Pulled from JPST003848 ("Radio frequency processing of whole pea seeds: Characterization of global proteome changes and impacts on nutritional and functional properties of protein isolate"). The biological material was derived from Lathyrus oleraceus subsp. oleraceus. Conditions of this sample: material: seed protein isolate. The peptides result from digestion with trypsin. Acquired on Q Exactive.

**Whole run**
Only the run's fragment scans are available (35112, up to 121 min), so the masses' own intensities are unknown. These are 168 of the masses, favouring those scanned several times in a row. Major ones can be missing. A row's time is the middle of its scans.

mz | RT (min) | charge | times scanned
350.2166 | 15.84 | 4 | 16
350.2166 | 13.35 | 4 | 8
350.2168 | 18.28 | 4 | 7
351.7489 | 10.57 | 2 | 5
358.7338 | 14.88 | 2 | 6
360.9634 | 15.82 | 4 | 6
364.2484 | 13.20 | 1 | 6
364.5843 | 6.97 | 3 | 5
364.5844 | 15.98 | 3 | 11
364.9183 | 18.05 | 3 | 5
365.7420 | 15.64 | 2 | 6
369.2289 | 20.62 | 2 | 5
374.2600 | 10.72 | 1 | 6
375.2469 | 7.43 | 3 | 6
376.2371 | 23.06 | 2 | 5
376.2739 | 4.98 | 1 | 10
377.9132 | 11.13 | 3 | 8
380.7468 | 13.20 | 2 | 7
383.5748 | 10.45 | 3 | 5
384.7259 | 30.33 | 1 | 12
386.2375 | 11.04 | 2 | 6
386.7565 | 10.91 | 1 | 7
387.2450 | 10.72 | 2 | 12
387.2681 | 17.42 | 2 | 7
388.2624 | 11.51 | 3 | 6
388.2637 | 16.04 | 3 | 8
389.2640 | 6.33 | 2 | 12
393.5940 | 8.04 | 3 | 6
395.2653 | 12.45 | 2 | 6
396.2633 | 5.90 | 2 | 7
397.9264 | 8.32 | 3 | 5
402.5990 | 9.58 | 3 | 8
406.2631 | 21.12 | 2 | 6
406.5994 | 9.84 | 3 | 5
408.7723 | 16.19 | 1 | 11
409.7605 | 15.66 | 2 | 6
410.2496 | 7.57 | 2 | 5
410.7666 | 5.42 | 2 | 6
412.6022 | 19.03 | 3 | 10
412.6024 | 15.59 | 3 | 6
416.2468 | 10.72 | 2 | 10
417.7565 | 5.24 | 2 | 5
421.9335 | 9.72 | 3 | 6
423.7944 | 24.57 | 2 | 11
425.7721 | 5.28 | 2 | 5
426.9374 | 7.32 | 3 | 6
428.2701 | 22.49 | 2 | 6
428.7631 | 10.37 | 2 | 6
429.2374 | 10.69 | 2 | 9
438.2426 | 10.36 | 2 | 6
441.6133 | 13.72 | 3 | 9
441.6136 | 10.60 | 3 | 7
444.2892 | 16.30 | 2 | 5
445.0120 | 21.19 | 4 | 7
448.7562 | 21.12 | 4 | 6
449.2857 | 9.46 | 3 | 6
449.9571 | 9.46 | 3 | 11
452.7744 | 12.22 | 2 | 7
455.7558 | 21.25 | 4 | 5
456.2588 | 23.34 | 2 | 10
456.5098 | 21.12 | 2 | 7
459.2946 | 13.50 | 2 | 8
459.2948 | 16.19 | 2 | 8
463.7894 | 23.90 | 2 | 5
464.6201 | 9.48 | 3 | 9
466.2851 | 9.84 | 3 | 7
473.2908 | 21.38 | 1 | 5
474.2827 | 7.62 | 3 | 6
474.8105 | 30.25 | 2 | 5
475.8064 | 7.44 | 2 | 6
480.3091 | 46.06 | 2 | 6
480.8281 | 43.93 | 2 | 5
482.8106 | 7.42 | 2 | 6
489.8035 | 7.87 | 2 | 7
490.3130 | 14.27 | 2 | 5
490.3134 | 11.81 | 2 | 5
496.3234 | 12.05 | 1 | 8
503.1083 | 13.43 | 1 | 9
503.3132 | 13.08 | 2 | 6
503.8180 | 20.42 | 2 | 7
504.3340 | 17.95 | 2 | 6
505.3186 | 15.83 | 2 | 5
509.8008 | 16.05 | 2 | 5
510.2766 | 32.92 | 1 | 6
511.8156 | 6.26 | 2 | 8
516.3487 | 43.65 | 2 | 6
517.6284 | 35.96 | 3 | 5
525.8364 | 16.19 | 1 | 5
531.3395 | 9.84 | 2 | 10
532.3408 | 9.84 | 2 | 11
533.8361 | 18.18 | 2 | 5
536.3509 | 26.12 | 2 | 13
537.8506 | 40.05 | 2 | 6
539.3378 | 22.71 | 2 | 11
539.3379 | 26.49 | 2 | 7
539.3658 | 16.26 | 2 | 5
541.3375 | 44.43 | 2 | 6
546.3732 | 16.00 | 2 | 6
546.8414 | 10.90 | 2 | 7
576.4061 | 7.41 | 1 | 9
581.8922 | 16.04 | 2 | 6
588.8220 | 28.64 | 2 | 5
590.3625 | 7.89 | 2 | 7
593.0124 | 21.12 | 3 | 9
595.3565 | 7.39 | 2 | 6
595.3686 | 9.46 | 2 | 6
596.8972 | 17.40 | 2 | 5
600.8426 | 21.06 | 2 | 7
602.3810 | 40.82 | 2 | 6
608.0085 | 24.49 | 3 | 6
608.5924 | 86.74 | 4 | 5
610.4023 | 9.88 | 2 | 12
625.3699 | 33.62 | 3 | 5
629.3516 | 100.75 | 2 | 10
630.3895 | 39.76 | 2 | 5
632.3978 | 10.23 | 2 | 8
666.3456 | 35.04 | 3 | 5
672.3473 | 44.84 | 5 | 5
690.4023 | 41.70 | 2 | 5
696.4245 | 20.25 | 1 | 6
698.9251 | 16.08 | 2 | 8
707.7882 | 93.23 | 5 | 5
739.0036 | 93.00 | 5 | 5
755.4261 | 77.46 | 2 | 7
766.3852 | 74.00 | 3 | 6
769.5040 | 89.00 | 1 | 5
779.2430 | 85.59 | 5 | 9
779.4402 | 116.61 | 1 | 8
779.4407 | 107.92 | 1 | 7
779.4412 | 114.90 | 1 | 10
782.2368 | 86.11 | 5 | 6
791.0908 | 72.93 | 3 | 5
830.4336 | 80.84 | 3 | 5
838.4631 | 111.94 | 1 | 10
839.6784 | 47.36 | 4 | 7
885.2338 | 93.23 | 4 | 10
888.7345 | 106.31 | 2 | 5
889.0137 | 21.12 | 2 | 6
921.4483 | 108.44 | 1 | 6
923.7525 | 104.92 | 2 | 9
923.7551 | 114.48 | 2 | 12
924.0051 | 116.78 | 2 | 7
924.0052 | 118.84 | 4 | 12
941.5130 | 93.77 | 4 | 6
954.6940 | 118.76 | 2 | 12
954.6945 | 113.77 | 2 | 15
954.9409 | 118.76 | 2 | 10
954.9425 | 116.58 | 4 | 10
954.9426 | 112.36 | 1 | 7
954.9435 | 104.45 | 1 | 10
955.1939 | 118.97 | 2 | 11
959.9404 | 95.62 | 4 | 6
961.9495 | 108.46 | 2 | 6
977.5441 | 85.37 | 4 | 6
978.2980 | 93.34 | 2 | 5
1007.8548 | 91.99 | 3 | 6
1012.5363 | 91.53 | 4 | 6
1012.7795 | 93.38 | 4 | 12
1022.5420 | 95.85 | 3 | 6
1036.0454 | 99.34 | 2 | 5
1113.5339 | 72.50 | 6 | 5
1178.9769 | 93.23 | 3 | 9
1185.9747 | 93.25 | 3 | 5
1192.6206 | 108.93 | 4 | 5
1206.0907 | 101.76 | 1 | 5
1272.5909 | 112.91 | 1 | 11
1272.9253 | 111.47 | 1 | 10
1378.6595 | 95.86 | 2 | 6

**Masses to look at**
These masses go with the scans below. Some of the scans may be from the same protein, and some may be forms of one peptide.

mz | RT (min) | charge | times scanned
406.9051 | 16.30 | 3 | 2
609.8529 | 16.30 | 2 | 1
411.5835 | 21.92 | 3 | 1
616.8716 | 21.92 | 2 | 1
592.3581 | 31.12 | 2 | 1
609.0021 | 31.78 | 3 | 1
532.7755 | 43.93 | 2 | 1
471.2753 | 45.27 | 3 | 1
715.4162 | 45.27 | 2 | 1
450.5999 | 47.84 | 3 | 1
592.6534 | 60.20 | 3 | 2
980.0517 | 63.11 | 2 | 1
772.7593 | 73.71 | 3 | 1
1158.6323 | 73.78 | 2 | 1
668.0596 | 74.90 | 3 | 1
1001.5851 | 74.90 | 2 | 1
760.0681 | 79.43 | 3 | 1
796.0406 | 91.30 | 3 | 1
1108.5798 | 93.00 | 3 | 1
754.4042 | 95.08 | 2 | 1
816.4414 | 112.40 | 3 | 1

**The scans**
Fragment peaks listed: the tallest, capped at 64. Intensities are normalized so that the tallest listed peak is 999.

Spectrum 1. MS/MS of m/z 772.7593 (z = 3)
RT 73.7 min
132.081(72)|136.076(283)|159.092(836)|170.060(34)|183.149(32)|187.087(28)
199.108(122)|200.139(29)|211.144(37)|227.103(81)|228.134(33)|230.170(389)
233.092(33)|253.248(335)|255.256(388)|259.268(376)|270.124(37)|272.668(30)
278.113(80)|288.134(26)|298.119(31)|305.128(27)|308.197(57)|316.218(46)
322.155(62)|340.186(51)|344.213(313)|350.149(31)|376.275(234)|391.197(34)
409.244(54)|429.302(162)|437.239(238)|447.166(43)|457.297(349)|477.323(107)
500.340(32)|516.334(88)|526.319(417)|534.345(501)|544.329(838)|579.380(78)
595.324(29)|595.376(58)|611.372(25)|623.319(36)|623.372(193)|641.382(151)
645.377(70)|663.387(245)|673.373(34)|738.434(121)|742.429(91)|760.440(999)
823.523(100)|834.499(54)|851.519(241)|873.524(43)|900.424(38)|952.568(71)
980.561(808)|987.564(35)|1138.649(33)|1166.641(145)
Annotation: 376.28 [y1] | 477.32 [y2] | 534.35 [y3] | 663.39 [y4] | 760.44 [y5] | 873.52 [y6] | 987.56 [y7] | 344.21 [b1] | 457.30 [b2] | 544.33 [b3] | 641.38 [b4] | 738.43 [b5] | 851.52 [b6] | 980.56 [b7] | 1166.64 [b8] | 645.38 [y4-H2O] | 742.43 [y5-H2O] | 526.32 [b3-H2O] | 623.37 [b4-H2O] | 834.50 [b6-NH3] | 316.22 [a1] | 429.30 [a2] | 516.33 [a3] | 823.52 [a6] | 952.57 [a7] | 1138.65 [a8] | 183.15 [internal PL-CO] | 199.11 [internal PE-CO] | 200.14 [internal NL-CO] | 211.14 [internal PL] | 227.10 [internal PE] | 228.13 [internal NL] | 278.11 [internal YN] | 308.20 [internal PPL] | 322.16 [internal WY-CO] | 340.19 [internal PLE] | 350.15 [internal WY] | 391.20 [internal YNL] | 437.24 [internal PPLE] | 623.32 [internal PPLEW] | 136.08 [imm. Y] | 159.09 [imm. W] | 230.17 [cleaved tag]
Top hit: [TMT6plex]-NISPPLEWYNLPEGTK[TMT6plex]
How sure: confident
Protein: Uncharacterized protein (KIW84_076665, A0A9D5A3S9)

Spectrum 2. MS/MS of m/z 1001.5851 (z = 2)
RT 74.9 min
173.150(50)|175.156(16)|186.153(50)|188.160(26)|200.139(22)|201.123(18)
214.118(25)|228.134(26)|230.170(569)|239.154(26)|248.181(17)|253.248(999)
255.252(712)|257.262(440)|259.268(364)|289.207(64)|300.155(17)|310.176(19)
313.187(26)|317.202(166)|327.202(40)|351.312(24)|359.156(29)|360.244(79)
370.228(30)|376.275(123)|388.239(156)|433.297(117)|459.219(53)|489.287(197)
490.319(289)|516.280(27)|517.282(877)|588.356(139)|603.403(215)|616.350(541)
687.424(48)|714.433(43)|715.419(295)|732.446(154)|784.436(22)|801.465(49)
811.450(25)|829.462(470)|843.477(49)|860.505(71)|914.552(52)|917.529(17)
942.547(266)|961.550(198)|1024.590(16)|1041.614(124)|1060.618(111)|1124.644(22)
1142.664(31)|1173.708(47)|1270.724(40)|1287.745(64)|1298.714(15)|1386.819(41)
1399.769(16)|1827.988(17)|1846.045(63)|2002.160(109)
Annotation: 376.28 [y1] | 433.30 [y2] | 490.32 [y3] | 603.40 [y4] | 732.45 [y5] | 860.51 [y6] | 961.55 [y7] | 1060.62 [y8] | 1173.71 [y9] | 1287.75 [y10] | 1386.82 [y11] | 317.20 [b1] | 388.24 [b2] | 517.28 [b3] | 616.35 [b4] | 715.42 [b5] | 829.46 [b6] | 942.55 [b7] | 1041.61 [b8] | 1142.66 [b9] | 1270.72 [b10] | 1399.77 [b11] | 714.43 [y5-H2O] | 370.23 [b2-H2O] | 811.45 [b6-H2O] | 1024.59 [b8-NH3] | 1124.64 [b9-H2O] | 289.21 [a1] | 360.24 [a2] | 489.29 [a3] | 588.36 [a4] | 687.42 [a5] | 801.47 [a6] | 914.55 [a7] | 2002.16 [parent] | 200.14 [internal NL-CO] | 201.12 [internal VT] | 214.12 [internal VN] | 228.13 [internal NL] | 300.16 [internal AEV] | 313.19 [internal VVN] | 327.20 [internal VNL] | 359.16 [internal TQE] | 230.17 [cleaved tag]
Top hit: [TMT6plex]-SAEVVNLVTQELGGK[TMT6plex]
How sure: confident
Protein: lactoylglutathione lyase (KIW84_040171, A0A9D5AMM0)

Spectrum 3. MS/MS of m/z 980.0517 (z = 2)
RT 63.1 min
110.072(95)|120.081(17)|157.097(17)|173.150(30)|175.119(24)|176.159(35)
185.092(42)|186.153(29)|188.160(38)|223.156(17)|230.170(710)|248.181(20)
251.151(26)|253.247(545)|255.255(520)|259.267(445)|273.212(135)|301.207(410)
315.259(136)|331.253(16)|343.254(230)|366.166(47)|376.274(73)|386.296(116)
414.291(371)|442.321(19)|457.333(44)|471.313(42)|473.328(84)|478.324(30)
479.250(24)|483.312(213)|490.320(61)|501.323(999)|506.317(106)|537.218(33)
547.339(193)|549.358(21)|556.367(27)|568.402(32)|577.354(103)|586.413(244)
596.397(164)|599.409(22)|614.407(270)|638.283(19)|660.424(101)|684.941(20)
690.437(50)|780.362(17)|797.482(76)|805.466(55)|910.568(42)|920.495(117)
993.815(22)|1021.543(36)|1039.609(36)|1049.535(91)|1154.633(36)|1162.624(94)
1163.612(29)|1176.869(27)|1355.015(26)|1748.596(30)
Annotation: 376.27 [y1] | 490.32 [y2] | 547.34 [y3] | 660.42 [y4] | 797.48 [y5] | 910.57 [y6] | 1039.61 [y7] | 1154.63 [y8] | 343.25 [b1] | 506.32 [b2] | 577.35 [b3] | 690.44 [b4] | 805.47 [b5] | 920.50 [b6] | 1049.54 [b7] | 1162.62 [b8] | 315.26 [a1] | 478.32 [a2] | 549.36 [a3] | 1021.54 [a7] | 110.07 [imm. H] | 230.17 [cleaved tag]
Top hit: [TMT6plex]-LYALDDELHLGNK[TMT6plex]
How sure: confident
Protein: Uncharacterized protein (KIW84_076665, A0A9D5A3S9)

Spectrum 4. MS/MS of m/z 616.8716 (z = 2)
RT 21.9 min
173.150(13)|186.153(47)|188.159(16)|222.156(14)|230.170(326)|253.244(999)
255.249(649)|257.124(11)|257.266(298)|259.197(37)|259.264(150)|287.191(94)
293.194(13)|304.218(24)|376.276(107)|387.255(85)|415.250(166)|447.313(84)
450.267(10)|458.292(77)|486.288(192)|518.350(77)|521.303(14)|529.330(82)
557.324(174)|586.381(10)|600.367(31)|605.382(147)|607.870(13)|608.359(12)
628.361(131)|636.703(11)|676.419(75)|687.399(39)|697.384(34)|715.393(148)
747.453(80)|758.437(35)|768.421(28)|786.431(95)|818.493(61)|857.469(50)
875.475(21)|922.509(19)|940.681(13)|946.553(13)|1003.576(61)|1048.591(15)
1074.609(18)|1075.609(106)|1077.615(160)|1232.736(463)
Annotation: 376.28 [y1] | 447.31 [y2] | 518.35 [y3] | 605.38 [y4] | 676.42 [y5] | 747.45 [y6] | 818.49 [y7] | 946.55 [y8] | 287.19 [b1] | 415.25 [b2] | 486.29 [b3] | 557.32 [b4] | 628.36 [b5] | 715.39 [b6] | 786.43 [b7] | 857.47 [b8] | 697.38 [b6-H2O] | 768.42 [b7-H2O] | 259.20 [a1] | 387.26 [a2] | 458.29 [a3] | 529.33 [a4] | 600.37 [a5] | 687.40 [a6] | 758.44 [a7] | 607.87 [parent-H2O++] | 608.36 [parent-NH3++] | 1232.74 [parent] | 230.17 [cleaved tag]
Top hit: [TMT6plex]-GQAAASAAK[TMT6plex]
How sure: confident
Protein: 60S ribosomal protein L8-3 (KIW84_033644, A0A9D4XWB9)

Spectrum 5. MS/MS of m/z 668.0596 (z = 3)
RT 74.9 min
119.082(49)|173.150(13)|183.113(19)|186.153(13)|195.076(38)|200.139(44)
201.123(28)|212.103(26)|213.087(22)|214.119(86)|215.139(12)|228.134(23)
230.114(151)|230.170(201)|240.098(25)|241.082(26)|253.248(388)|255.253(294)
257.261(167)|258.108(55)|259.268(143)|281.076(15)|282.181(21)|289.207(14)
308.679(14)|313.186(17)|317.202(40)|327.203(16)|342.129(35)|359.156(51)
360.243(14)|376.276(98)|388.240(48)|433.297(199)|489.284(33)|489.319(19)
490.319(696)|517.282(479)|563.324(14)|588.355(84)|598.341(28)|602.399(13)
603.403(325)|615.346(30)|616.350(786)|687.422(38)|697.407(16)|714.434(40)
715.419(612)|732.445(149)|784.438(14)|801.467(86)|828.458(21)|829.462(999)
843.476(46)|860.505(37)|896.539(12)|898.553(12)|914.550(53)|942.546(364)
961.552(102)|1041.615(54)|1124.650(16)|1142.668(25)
The same neutral mass as scan 2, in a different charge state and at about the same time. Shared peaks include scan 2's b9, y1, y2, y3, y4, y5, y6 and y7.
Annotation: 376.28 [y1] | 433.30 [y2] | 490.32 [y3] | 603.40 [y4] | 732.45 [y5] | 860.51 [y6] | 961.55 [y7] | 317.20 [b1] | 388.24 [b2] | 517.28 [b3] | 616.35 [b4] | 715.42 [b5] | 829.46 [b6] | 942.55 [b7] | 1041.62 [b8] | 1142.67 [b9] | 714.43 [y5-H2O] | 598.34 [b4-H2O] | 697.41 [b5-H2O] | 1124.65 [b9-H2O] | 289.21 [a1] | 360.24 [a2] | 489.28 [a3] | 588.36 [a4] | 687.42 [a5] | 801.47 [a6] | 914.55 [a7] | 183.11 [internal VT-H2O] | 200.14 [internal NL-CO] | 201.12 [internal VT] | 212.10 [internal TQ-H2O] | 214.12 [internal VN] | 228.13 [internal NL] | 230.11 [internal TQ] | 240.10 [internal QE-H2O] | 258.11 [internal QE] | 313.19 [internal VVN] | 327.20 [internal VNL] | 359.16 [internal TQE] | 230.17 [cleaved tag]
Top hit: [TMT6plex]-SAEVVNLVTQELGGK[TMT6plex]
How sure: confident
Protein: lactoylglutathione lyase (KIW84_040171, A0A9D5AMM0)

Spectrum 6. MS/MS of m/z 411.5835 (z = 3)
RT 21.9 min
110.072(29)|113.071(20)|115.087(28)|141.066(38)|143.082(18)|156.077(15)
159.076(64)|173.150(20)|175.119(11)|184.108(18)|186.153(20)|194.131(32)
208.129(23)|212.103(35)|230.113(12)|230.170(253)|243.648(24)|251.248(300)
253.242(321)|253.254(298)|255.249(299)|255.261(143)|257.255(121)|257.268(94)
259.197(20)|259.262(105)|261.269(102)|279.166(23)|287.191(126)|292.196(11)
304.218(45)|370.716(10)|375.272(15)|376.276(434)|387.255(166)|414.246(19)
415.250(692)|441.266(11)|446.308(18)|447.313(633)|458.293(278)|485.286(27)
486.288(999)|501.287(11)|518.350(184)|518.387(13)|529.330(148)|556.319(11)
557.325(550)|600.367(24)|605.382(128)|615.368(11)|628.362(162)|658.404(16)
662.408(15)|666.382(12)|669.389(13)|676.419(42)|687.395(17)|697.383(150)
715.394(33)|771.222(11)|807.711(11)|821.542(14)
Same neutral mass as scan 4, at another charge and at about the same time. Shared peaks include scan 4's b4, b5, b6, y1, y2, y3, y4 and y5.
Annotation: 376.28 [y1] | 447.31 [y2] | 518.35 [y3] | 605.38 [y4] | 676.42 [y5] | 287.19 [b1] | 415.25 [b2] | 486.29 [b3] | 557.33 [b4] | 628.36 [b5] | 715.39 [b6] | 658.40 [y5-H2O] | 697.38 [b6-H2O] | 259.20 [a1] | 387.26 [a2] | 458.29 [a3] | 529.33 [a4] | 600.37 [a5] | 687.40 [a6] | 115.09 [internal AA-CO] | 141.07 [internal AS-H2O] | 143.08 [internal AA] | 159.08 [internal AS] | 212.10 [internal AAS-H2O] | 230.11 [internal AAS] | 230.17 [cleaved tag]
Top hit: [TMT6plex]-GQAAASAAK[TMT6plex]
How sure: confident
Protein: 60S ribosomal protein L8-3 (KIW84_033644, A0A9D4XWB9)

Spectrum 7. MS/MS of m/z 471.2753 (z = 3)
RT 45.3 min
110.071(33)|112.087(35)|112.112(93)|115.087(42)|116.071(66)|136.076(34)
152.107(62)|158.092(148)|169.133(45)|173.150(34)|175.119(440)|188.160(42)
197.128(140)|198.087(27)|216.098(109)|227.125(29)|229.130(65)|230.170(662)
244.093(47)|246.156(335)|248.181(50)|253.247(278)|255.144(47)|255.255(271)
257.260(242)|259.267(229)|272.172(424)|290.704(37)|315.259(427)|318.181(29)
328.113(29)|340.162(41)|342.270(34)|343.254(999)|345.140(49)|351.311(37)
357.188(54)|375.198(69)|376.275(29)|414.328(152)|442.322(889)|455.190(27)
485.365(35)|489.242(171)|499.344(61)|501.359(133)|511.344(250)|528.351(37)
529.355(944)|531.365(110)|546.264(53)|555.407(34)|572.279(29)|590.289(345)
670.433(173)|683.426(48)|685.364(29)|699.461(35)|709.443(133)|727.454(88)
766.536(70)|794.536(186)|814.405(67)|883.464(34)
Annotation: 175.12 [y1] | 246.16 [y2] | 375.20 [y3] | 489.24 [y4] | 590.29 [y5] | 883.46 [y8] | 343.25 [b1] | 442.32 [b2] | 529.36 [b3] | 709.44 [b5] | 158.09 [y1-NH3] | 229.13 [y2-NH3] | 357.19 [y3-H2O] | 572.28 [y5-H2O] | 685.36 [y6-H2O] | 511.34 [b3-H2O] | 315.26 [a1] | 414.33 [a2] | 501.36 [a3] | 169.13 [internal T[Dehydrated]I-CO] | 197.13 [internal T[Dehydrated]I] | 198.09 [internal TN-H2O] | 216.10 [internal TN] | 244.09 [internal NE] | 345.14 [internal TNE] | 112.09 [imm. R-NH3] | 230.17 [cleaved tag]
Top hit: [TMT6plex]-LVSPT[Dehydrated]ITNEAR
How sure: unlikely
Other candidates: [TMT6plex]-LVSPTIT[Dehydrated]NEAR, unlikely
The fragments leave the site open.
Protein: Uncharacterized protein (KIW84_076665, A0A9D5A3S9), if the peptide is right

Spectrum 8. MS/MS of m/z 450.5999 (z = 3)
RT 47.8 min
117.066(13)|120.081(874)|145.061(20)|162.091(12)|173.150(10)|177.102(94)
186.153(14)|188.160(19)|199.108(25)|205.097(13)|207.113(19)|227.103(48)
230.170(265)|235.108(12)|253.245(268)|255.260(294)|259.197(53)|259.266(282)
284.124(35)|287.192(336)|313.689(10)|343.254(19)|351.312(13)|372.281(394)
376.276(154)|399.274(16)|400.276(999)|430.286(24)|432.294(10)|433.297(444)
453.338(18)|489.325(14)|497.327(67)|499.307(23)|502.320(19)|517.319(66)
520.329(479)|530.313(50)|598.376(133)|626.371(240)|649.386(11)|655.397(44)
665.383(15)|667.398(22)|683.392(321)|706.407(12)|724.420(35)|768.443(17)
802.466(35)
Annotation: 376.28 [y1] | 433.30 [y2] | 520.33 [y3] | 667.40 [y4] | 724.42 [y5] | 287.19 [b1] | 400.28 [b2] | 497.33 [b3] | 626.37 [b4] | 683.39 [b5] | 502.32 [y3-H2O] | 649.39 [y4-H2O] | 706.41 [y5-H2O] | 665.38 [b5-H2O] | 259.20 [a1] | 372.28 [a2] | 598.38 [a4] | 655.40 [a5] | 117.07 [internal SG-CO] | 145.06 [internal SG] | 177.10 [internal GF-CO] | 199.11 [internal PE-CO] | 205.10 [internal GF] | 207.11 [internal FS-CO] | 227.10 [internal PE] | 235.11 [internal FS] | 284.12 [internal PEG] | 120.08 [imm. F] | 230.17 [cleaved tag]
Top hit: [TMT6plex]-GLPEGFSGK[TMT6plex]
How sure: confident
Protein: Uncharacterized protein (KIW84_076665, A0A9D5A3S9)

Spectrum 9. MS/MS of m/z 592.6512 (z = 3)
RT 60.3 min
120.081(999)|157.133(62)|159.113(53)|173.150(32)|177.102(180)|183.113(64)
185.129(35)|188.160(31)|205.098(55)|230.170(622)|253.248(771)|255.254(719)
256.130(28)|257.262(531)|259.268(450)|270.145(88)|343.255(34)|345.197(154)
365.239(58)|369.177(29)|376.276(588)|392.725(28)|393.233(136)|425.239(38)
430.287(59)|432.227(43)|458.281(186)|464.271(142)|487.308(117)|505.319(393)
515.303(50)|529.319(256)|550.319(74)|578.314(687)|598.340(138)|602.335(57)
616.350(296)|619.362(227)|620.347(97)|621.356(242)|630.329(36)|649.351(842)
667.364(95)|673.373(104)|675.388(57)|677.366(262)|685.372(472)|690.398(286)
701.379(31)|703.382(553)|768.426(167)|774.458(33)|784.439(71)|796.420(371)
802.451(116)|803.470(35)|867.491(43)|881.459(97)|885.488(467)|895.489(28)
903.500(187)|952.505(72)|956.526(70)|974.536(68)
Annotation: 376.28 [y1] | 505.32 [y2] | 620.35 [y3] | 677.37 [y4] | 881.46 [y6] | 393.23 [b1] | 464.27 [b2] | 578.31 [b3] | 649.35 [b4] | 796.42 [b5] | 895.49 [b6] | 952.51 [b7] | 487.31 [y2-H2O] | 602.34 [y3-H2O] | 432.23 [y6-H2O++] | 365.24 [a1] | 550.32 [a3] | 621.36 [a4] | 768.43 [a5] | 867.49 [a6] | 120.08 [imm. F] | 230.17 [cleaved tag]
Top hit: [TMT6plex]-YANAFVGFGDEK[TMT6plex]
How sure: confident
Protein: lactoylglutathione lyase (KIW84_040171, A0A9D5AMM0)

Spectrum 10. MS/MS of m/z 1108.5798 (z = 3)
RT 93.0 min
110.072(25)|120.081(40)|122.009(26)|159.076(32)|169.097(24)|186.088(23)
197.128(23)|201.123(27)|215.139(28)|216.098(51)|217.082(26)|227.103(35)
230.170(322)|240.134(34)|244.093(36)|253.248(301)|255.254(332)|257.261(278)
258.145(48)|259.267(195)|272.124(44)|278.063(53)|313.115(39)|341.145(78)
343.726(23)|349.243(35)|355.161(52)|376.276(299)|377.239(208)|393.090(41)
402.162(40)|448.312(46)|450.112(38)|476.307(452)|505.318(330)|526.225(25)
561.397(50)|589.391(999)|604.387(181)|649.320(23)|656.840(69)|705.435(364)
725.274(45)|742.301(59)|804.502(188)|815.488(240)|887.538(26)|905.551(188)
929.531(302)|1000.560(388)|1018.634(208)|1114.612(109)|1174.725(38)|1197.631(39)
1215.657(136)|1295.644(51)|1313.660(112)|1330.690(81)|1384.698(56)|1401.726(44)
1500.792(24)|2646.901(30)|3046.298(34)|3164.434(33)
Annotation: 376.28 [y1] | 505.32 [y2] | 604.39 [y3] | 705.44 [y4] | 804.50 [y5] | 905.55 [y6] | 1018.63 [y7] | 1174.73 [y9] | 377.24 [b1] | 476.31 [b2] | 589.39 [b3] | 815.49 [b5] | 929.53 [b6] | 1000.56 [b7] | 1114.61 [b8] | 1215.66 [b9] | 1330.69 [b10] | 1401.73 [b11] | 1500.79 [b12] | 887.54 [y6-H2O] | 1313.66 [b10-NH3] | 1384.70 [b11-NH3] | 349.24 [a1] | 448.31 [a2] | 561.40 [a3] | 159.08 [internal SA] | 186.09 [internal NA] | 197.13 [internal LT-H2O] | 201.12 [internal TV] | 215.14 [internal LT] | 216.10 [internal NT] | 217.08 [internal TD] | 227.10 [internal PE] | 240.13 [internal AVS-H2O] | 244.09 [internal EN] | 258.15 [internal AVS] | 272.12 [internal DGV] | 278.06 [internal C[+45.9877]Q] | 341.15 [internal PEN] | 393.09 [internal C[+45.9877]QD] | 402.16 [internal ANTD] | 450.11 [internal C[+45.9877]QDG] | 526.23 [internal PENAN] | 120.08 [imm. F] | 230.17 [cleaved tag]
Top hit: [+229.1629]-FVLPENANTDAVSAVC[+45.9877]QDGVLTVTVEK[+229.1629]
How sure: probable
Protein: SHSP domain-containing protein (KIW84_060603, A0A9D4W3E6)

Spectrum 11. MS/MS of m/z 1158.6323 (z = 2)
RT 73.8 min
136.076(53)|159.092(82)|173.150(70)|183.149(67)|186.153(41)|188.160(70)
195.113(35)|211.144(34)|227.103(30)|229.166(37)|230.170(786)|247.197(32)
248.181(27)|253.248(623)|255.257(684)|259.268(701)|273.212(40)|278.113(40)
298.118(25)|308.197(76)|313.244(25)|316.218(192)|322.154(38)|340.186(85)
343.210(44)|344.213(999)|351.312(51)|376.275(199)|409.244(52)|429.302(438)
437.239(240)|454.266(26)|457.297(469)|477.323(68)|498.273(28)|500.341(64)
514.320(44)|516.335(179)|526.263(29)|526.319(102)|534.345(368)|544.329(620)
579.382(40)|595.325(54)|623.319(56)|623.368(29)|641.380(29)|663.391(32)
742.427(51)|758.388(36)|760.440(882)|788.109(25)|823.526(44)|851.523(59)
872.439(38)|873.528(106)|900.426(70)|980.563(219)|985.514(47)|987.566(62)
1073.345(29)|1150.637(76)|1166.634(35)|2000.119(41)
Same neutral mass as scan 1, at another charge and at about the same time. The peaks in common include scan 1's b8, y1, y2, y3, y4, y5, y6 and y7.
Annotation: 376.28 [y1] | 477.32 [y2] | 534.35 [y3] | 663.39 [y4] | 760.44 [y5] | 873.53 [y6] | 987.57 [y7] | 1150.64 [y8] | 344.21 [b1] | 457.30 [b2] | 544.33 [b3] | 641.38 [b4] | 851.52 [b6] | 980.56 [b7] | 1166.63 [b8] | 742.43 [y5-H2O] | 526.32 [b3-H2O] | 623.37 [b4-H2O] | 316.22 [a1] | 429.30 [a2] | 516.34 [a3] | 823.53 [a6] | 183.15 [internal PL-CO] | 195.11 [internal PP] | 211.14 [internal PL] | 227.10 [internal PE] | 278.11 [internal YN] | 308.20 [internal PPL] | 340.19 [internal PLE] | 437.24 [internal PPLE] | 526.26 [internal PLEW] | 623.32 [internal PPLEW] | 136.08 [imm. Y] | 159.09 [imm. W] | 230.17 [cleaved tag]
Top hit: [TMT6plex]-NISPPLEWYNLPEGTK[TMT6plex]
How sure: confident
Protein: Uncharacterized protein (KIW84_076665, A0A9D5A3S9)

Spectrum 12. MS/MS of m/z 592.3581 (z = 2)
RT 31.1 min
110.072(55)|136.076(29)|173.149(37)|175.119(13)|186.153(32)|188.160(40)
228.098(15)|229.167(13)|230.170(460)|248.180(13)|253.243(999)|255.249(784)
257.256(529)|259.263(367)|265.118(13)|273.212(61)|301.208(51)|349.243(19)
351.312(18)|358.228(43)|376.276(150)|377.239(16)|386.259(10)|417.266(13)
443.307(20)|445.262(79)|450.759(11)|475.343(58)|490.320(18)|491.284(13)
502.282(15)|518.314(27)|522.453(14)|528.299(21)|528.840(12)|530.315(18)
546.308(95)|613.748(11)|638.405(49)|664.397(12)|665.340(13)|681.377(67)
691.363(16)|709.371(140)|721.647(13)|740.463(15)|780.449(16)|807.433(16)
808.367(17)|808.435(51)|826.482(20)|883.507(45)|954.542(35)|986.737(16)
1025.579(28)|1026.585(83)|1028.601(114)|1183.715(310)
Annotation: 376.28 [y1] | 475.34 [y2] | 638.41 [y3] | 826.48 [y5] | 883.51 [y6] | 301.21 [b1] | 358.23 [b2] | 445.26 [b3] | 546.31 [b4] | 709.37 [b5] | 808.44 [b6] | 528.30 [b4-H2O] | 691.36 [b5-H2O] | 273.21 [a1] | 417.27 [a3] | 518.31 [a4] | 681.38 [a5] | 780.45 [a6] | 136.08 [imm. Y] | 230.17 [cleaved tag]
Top hit: [TMT6plex]-AGSTYVK[TMT6plex]
How sure: confident
Protein: Alpha-soluble NSF attachment protein (KIW84_053848, A0A9D4WW82)

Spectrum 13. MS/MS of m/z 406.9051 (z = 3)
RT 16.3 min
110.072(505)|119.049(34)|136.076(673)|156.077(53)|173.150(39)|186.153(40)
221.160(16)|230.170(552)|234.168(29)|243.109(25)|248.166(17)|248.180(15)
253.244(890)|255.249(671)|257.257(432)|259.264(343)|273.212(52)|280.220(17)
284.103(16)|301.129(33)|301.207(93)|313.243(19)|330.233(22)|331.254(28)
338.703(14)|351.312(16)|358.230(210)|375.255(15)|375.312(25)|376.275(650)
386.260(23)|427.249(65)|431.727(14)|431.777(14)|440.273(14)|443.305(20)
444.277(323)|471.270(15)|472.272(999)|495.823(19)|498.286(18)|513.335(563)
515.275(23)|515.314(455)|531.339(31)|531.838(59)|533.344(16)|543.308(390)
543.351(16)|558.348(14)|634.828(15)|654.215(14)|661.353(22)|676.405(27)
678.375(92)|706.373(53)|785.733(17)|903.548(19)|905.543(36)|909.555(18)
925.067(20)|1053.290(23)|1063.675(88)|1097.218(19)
Annotation: 376.28 [y1] | 513.34 [y2] | 676.41 [y3] | 338.70 [y3++] | 301.21 [b1] | 358.23 [b2] | 472.27 [b3] | 543.31 [b4] | 706.37 [b5] | 273.21 [a1] | 330.23 [a2] | 444.28 [a3] | 515.31 [a4] | 678.38 [a5] | 243.11 [internal GNA] | 301.13 [internal YH] | 110.07 [imm. H] | 136.08 [imm. Y] | 230.17 [cleaved tag]
Top hit: [TMT6plex]-AGNAYHK[TMT6plex]
How sure: confident
Protein: 60S ribosomal protein L8-3 (KIW84_033644, A0A9D4XWB9)

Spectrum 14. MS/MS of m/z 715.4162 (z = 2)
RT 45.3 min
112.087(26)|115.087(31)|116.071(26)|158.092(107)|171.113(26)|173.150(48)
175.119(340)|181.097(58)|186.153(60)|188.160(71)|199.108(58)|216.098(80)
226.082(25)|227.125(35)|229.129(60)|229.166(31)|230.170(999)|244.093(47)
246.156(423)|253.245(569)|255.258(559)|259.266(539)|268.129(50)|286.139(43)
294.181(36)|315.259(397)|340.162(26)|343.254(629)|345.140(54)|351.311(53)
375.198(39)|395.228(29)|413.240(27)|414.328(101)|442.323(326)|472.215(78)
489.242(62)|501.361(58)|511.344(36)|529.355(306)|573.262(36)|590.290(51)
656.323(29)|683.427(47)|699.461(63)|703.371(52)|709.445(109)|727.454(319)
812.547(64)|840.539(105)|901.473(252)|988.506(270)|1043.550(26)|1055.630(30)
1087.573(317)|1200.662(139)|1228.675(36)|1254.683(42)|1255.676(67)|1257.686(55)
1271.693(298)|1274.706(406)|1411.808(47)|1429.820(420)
Annotation: 175.12 [y1] | 246.16 [y2] | 375.20 [y3] | 489.24 [y4] | 590.29 [y5] | 703.37 [y6] | 901.47 [y8] | 988.51 [y9] | 1087.57 [y10] | 343.25 [b1] | 442.32 [b2] | 529.36 [b3] | 727.45 [b5] | 840.54 [b6] | 1055.63 [b8] | 158.09 [y1-NH3] | 229.13 [y2-NH3] | 472.22 [y4-NH3] | 573.26 [y5-NH3] | 511.34 [b3-H2O] | 709.45 [b5-H2O] | 315.26 [a1] | 414.33 [a2] | 501.36 [a3] | 699.46 [a5] | 812.55 [a6] | 1429.82 [parent] | 171.11 [internal PT-CO] | 181.10 [internal PT-H2O] | 199.11 [internal PT] | 216.10 [internal TN] | 226.08 [internal NE-H2O] | 244.09 [internal NE] | 268.13 [internal SPT-H2O] | 286.14 [internal SPT] | 345.14 [internal TNE] | 413.24 [internal PTIT] | 656.32 [internal PTITNE] | 112.09 [imm. R-NH3] | 230.17 [cleaved tag]
Top hit: [TMT6plex]-LVSPTITNEAR
How sure: confident
Protein: Uncharacterized protein (KIW84_076665, A0A9D5A3S9)

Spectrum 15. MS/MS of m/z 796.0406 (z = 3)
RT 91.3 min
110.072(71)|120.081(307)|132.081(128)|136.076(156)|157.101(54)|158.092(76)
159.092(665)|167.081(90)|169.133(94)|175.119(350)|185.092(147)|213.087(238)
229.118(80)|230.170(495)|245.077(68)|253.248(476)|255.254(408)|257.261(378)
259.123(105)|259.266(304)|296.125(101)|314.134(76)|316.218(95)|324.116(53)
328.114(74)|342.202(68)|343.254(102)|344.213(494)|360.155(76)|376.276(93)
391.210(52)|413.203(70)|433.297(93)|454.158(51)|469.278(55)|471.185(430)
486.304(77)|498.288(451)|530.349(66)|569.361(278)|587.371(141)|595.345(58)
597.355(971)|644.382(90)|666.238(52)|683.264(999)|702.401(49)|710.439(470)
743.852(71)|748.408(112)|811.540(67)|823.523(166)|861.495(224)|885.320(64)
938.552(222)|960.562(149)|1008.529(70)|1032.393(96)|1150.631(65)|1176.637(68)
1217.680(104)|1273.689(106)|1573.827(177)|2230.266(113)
Annotation: 175.12 [y1] | 324.12 [y2] | 471.19 [y3] | 683.26 [y5] | 885.32 [y7] | 1032.39 [y8] | 344.21 [b1] | 498.29 [b3] | 597.36 [b4] | 710.44 [b5] | 823.52 [b6] | 938.55 [b7] | 158.09 [y1-NH3] | 454.16 [y3-NH3] | 666.24 [y5-NH3] | 1150.63 [b9-H2O] | 316.22 [a1] | 569.36 [a4] | 185.09 [internal DP-CO] | 213.09 [internal DP] | 229.12 [internal LD] | 245.08 [internal DE] | 328.11 [internal DPD] | 342.20 [internal ILD] | 360.16 [internal PDF] | 595.35 [internal PGVILD] | 120.08 [imm. F] | 159.09 [imm. W] | 230.17 [cleaved tag]
Top hit: [+229.1629]-NPGVILDETWFSDPDFC[+45.9877]R
How sure: probable
Protein: NAD-dependent epimerase/dehydratase domain-containing protein (KIW84_043819, A0A9D5APK9)

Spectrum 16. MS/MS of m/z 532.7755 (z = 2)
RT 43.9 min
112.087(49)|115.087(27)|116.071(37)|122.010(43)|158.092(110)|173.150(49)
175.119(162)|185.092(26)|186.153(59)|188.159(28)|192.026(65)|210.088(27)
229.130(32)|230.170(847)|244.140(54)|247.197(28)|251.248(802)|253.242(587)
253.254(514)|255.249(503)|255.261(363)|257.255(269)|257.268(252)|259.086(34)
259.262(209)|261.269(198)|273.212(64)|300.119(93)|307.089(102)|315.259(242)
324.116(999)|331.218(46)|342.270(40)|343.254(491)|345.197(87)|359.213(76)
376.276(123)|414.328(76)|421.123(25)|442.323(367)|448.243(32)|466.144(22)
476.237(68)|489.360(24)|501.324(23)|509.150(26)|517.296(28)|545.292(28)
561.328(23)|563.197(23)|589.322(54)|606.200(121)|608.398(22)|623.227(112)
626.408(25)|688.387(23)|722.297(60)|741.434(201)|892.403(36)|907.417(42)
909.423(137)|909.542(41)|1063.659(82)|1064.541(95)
Annotation: 175.12 [y1] | 324.12 [y2] | 623.23 [y5] | 722.30 [y6] | 343.25 [b1] | 442.32 [b2] | 626.41 [b4] | 741.43 [b5] | 158.09 [y1-NH3] | 307.09 [y2-NH3] | 509.15 [y4-NH3] | 606.20 [y5-NH3] | 608.40 [b4-H2O] | 315.26 [a1] | 414.33 [a2] | 1064.54 [parent] | 300.12 [internal PSD] | 112.09 [imm. R-NH3] | 230.17 [cleaved tag]
Top hit: [+229.1629]-IVPSDC[+45.9877]R
How sure: probable
Protein: 60S ribosomal protein L8-3 (KIW84_033644, A0A9D4XWB9)

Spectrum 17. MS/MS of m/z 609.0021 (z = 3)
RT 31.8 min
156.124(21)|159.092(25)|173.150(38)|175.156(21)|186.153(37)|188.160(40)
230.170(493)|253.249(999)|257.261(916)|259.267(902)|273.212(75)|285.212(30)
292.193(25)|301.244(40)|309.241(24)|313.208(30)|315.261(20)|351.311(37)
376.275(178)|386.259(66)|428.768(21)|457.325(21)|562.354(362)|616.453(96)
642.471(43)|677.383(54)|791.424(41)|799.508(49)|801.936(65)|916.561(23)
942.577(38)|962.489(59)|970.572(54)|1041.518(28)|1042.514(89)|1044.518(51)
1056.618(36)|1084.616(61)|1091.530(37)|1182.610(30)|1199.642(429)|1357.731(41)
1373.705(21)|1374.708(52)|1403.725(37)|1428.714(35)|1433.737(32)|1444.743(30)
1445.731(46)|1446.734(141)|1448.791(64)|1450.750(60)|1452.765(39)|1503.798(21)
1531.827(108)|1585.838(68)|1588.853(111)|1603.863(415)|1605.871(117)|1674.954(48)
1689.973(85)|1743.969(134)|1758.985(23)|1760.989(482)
Annotation: 376.28 [y1] | 562.35 [y2] | 677.38 [y3] | 791.42 [y4] | 962.49 [y6] | 1091.53 [y7] | 1448.79 [y8] | 799.51 [b3-CH4SO] | 970.57 [b5-CH4SO] | 1084.62 [b6-CH4SO] | 1199.64 [b7-CH4SO] | 159.09 [imm. W] | 230.17 [cleaved tag]
Top hit: [TMT6plex]-M[Oxidation]K[TMT6plex]EGNNDWK[TMT6plex]
How sure: probable
Protein: Uncharacterized protein (KIW84_076665, A0A9D5A3S9)

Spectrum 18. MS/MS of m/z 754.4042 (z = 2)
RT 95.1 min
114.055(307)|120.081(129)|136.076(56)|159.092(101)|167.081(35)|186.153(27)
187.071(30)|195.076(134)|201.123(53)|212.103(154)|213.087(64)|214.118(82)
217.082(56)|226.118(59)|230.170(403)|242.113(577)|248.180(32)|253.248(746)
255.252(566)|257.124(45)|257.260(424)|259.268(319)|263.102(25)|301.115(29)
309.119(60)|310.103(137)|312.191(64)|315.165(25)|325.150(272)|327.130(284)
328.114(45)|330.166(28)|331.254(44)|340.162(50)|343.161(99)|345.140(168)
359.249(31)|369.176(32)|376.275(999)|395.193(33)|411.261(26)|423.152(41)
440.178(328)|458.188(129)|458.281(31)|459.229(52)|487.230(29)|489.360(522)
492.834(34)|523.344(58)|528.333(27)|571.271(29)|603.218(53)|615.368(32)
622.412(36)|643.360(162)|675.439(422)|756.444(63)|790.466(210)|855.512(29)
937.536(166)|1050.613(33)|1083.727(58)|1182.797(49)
Annotation: 376.28 [y1] | 489.36 [y2] | 675.44 [y3] | 790.47 [y4] | 937.54 [y5] | 1050.61 [y6] | 114.06 [b1] | 242.11 [b2] | 343.16 [b3] | 458.19 [b4] | 571.27 [b5] | 359.25 [y1-NH3] | 325.15 [b3-H2O] | 440.18 [b4-H2O] | 214.12 [a2] | 315.17 [a3] | 217.08 [internal TD] | 263.10 [internal FD] | 327.13 [internal QTD-H2O] | 330.17 [internal TDL] | 345.14 [internal QTD] | 120.08 [imm. F] | 159.09 [imm. W] | 230.17 [cleaved tag]
Top hit: [Acetyl]-AQTDLFDWLK[TMT6plex]
How sure: confident
Protein: lactoylglutathione lyase (KIW84_040171, A0A9D5AMM0)

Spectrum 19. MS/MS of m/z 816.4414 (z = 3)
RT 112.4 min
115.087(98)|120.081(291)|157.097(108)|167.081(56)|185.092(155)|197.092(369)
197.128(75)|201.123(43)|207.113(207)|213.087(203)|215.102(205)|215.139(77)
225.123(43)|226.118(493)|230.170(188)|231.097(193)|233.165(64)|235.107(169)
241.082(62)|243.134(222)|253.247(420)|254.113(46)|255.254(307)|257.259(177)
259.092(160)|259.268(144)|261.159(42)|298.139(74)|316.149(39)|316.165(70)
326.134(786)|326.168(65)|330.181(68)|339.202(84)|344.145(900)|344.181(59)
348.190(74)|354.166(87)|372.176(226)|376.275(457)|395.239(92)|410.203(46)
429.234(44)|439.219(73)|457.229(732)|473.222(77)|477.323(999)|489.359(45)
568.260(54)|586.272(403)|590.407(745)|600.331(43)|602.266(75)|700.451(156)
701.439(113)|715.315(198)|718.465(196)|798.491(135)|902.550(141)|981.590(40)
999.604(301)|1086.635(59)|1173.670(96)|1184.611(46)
Annotation: 376.28 [y1] | 477.32 [y2] | 590.41 [y3] | 718.47 [y4] | 902.55 [y6] | 999.60 [y7] | 1086.64 [y8] | 1173.67 [y9] | 215.10 [b2] | 344.15 [b3] | 457.23 [b4] | 586.27 [b5] | 715.32 [b6] | 700.45 [y4-H2O] | 701.44 [y4-NH3] | 798.49 [y5-NH3] | 981.59 [y7-H2O] | 197.09 [b2-H2O] | 326.13 [b3-H2O] | 439.22 [b4-H2O] | 568.26 [b5-H2O] | 316.15 [a3] | 429.23 [a4] | 157.10 [internal SP-CO] | 167.08 [internal SP-H2O] | 185.09 [internal SP] | 197.13 [internal IT-H2O] | 201.12 [internal LS] | 207.11 [internal SF-CO] | 213.09 [internal TE-H2O] | 215.14 [internal IT] | 225.12 [internal EL-H2O] | 226.12 [internal PQ] | 231.10 [internal TE] | 233.17 [internal FL-CO] | 235.11 [internal SF] | 241.08 [internal EE-H2O] | 243.13 [internal EL] | 259.09 [internal EE] | 261.16 [internal FL] | 326.17 [internal TEL-H2O] | 330.18 [internal SFL-H2O] | 339.20 [internal PQI] | 344.18 [internal TEL] | 348.19 [internal SFL] | 354.17 [internal ELE-H2O] | 372.18 [internal ELE] | 410.20 [internal PSPQ] | 473.22 [internal TELE] | 120.08 [imm. F] | 230.17 [cleaved tag]
Top hit: [Acetyl]-ATELEELVSFLSSPSPQITK[TMT6plex]
How sure: confident
Protein: Protein HGH1 homolog (KIW84_043964, A0A9D5APS1)

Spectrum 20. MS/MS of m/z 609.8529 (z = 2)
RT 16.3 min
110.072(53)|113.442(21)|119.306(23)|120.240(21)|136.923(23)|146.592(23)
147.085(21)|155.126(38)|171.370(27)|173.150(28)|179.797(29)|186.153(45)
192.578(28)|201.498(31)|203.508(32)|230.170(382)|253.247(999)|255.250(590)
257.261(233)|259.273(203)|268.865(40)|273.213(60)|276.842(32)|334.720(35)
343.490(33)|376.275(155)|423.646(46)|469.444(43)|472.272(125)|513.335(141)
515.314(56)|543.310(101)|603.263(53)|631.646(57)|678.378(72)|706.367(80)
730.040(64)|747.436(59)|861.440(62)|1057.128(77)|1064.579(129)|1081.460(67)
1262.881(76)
The same neutral mass as scan 13, at another charge and at about the same time. The peaks in common include scan 13's b3, b4, b5, y1 and y2.
Annotation: 376.28 [y1] | 513.34 [y2] | 747.44 [y4] | 472.27 [b3] | 543.31 [b4] | 706.37 [b5] | 273.21 [a1] | 515.31 [a4] | 678.38 [a5] | 110.07 [imm. H] | 230.17 [cleaved tag]
Top hit: [TMT6plex]-AGNAYHK[TMT6plex]
How sure: probable
Protein: 60S ribosomal protein L8-3 (KIW84_033644, A0A9D4XWB9)

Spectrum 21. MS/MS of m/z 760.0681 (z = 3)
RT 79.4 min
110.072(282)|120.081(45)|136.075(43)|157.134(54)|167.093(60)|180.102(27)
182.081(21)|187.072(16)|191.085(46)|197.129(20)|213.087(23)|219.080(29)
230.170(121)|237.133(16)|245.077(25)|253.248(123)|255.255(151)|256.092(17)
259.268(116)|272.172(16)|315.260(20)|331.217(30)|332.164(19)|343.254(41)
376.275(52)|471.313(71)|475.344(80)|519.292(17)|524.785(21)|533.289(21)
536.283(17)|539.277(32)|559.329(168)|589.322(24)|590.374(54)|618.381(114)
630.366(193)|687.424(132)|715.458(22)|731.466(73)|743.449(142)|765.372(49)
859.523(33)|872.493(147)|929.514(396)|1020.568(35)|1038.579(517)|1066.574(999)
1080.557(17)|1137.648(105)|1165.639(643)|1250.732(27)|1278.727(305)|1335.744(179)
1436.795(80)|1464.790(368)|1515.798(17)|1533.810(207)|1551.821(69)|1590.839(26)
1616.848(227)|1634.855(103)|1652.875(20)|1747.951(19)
Annotation: 182.08 [y1] | 331.22 [b1] | 559.33 [b3] | 630.37 [b4] | 743.45 [b5] | 872.49 [b6] | 929.51 [b7] | 1066.57 [b8] | 1165.64 [b9] | 1278.73 [b10] | 1335.74 [b11] | 1464.79 [b12] | 1551.82 [b13] | 1652.88 [b14] | 524.79 [b8-H2O++] | 1533.81 [b13-H2O] | 1634.86 [b14-H2O] | 1747.95 [b15-H2O] | 715.46 [a5] | 1038.58 [a8] | 1137.65 [a9] | 1250.73 [a10] | 1436.80 [a12] | 187.07 [internal DA] | 191.09 [internal M[Oxidation]A-CO] | 219.08 [internal M[Oxidation]A] | 237.13 [internal HV] | 332.16 [internal LM[Oxidation]A] | 110.07 [imm. H] | 136.08 [imm. Y] | 230.17 [cleaved tag]
Top hit: [TMT6plex]-TLDAIEGHVLGESTLM[Oxidation]AIY
How sure: confident
Protein: Uncharacterized protein (KIW84_076665, A0A9D5A3S9)

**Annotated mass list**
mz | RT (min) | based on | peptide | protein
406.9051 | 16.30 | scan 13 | [TMT6plex]-AGNAYHK[TMT6plex] | 60S ribosomal protein L8-3 (A0A9D4XWB9)
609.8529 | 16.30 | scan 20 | [TMT6plex]-AGNAYHK[TMT6plex] | 60S ribosomal protein L8-3 (A0A9D4XWB9)
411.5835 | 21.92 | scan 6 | [TMT6plex]-GQAAASAAK[TMT6plex] | 60S ribosomal protein L8-3 (A0A9D4XWB9)
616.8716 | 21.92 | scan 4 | [TMT6plex]-GQAAASAAK[TMT6plex] | 60S ribosomal protein L8-3 (A0A9D4XWB9)
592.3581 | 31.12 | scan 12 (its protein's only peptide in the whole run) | [TMT6plex]-AGSTYVK[TMT6plex] | Alpha-soluble NSF attachment protein (A0A9D4WW82) (rests on one peptide)
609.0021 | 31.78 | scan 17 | [TMT6plex]-M[Oxidation]K[TMT6plex]EGNNDWK[TMT6plex] | Uncharacterized protein (A0A9D5A3S9)
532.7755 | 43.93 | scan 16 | [+229.1629]-IVPSDC[+45.9877]R | 60S ribosomal protein L8-3 (A0A9D4XWB9)
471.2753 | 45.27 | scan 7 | [TMT6plex]-LVSPT[Dehydrated]ITNEAR (only a guess) | Uncharacterized protein (A0A9D5A3S9), if the peptide is right
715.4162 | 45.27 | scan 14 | [TMT6plex]-LVSPTITNEAR | Uncharacterized protein (A0A9D5A3S9)
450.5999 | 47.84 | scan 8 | [TMT6plex]-GLPEGFSGK[TMT6plex] | Uncharacterized protein (A0A9D5A3S9)
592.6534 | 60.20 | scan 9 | [TMT6plex]-YANAFVGFGDEK[TMT6plex] | lactoylglutathione lyase (A0A9D5AMM0)
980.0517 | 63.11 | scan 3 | [TMT6plex]-LYALDDELHLGNK[TMT6plex] | Uncharacterized protein (A0A9D5A3S9)
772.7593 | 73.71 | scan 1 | [TMT6plex]-NISPPLEWYNLPEGTK[TMT6plex] | Uncharacterized protein (A0A9D5A3S9)
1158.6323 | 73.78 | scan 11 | [TMT6plex]-NISPPLEWYNLPEGTK[TMT6plex] | Uncharacterized protein (A0A9D5A3S9)
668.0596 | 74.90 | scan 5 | [TMT6plex]-SAEVVNLVTQELGGK[TMT6plex] | lactoylglutathione lyase (A0A9D5AMM0)
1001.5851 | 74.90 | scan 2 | [TMT6plex]-SAEVVNLVTQELGGK[TMT6plex] | lactoylglutathione lyase (A0A9D5AMM0)
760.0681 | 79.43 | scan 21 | [TMT6plex]-TLDAIEGHVLGESTLM[Oxidation]AIY | Uncharacterized protein (A0A9D5A3S9)
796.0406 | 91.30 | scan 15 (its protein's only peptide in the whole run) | [+229.1629]-NPGVILDETWFSDPDFC[+45.9877]R | NAD-dependent epimerase/dehydratase domain-containing protein (A0A9D5APK9) (rests on one peptide)
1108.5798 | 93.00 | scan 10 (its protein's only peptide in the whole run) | [+229.1629]-FVLPENANTDAVSAVC[+45.9877]QDGVLTVTVEK[+229.1629] | SHSP domain-containing protein (A0A9D4W3E6) (rests on one peptide)
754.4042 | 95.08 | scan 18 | [Acetyl]-AQTDLFDWLK[TMT6plex] | lactoylglutathione lyase (A0A9D5AMM0)
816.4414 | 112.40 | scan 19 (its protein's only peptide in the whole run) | [Acetyl]-ATELEELVSFLSSPSPQITK[TMT6plex] | Protein HGH1 homolog (A0A9D5APS1) (rests on one peptide)

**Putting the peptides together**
- Scans 1, 3, 8, 11, 14, 17 and 21: 6 peptides of Uncharacterized protein (KIW84_076665, A0A9D5A3S9). These scans cover residues 11-21, 36-51, 86-94, 105-113, 133-145 and 151-169 of its 169 residues. Scan 7 may belong here too.
- Scans 2, 5, 9 and 18: 3 peptides of lactoylglutathione lyase (KIW84_040171, A0A9D5AMM0). These scans cover residues 2-11, 53-64 and 229-243 of its 282 residues.
- Scans 4, 6, 13, 16 and 20: 3 peptides of 60S ribosomal protein L8-3 (KIW84_033644, A0A9D4XWB9). These scans cover residues 157-163, 182-188 and 248-256 of its 259 residues.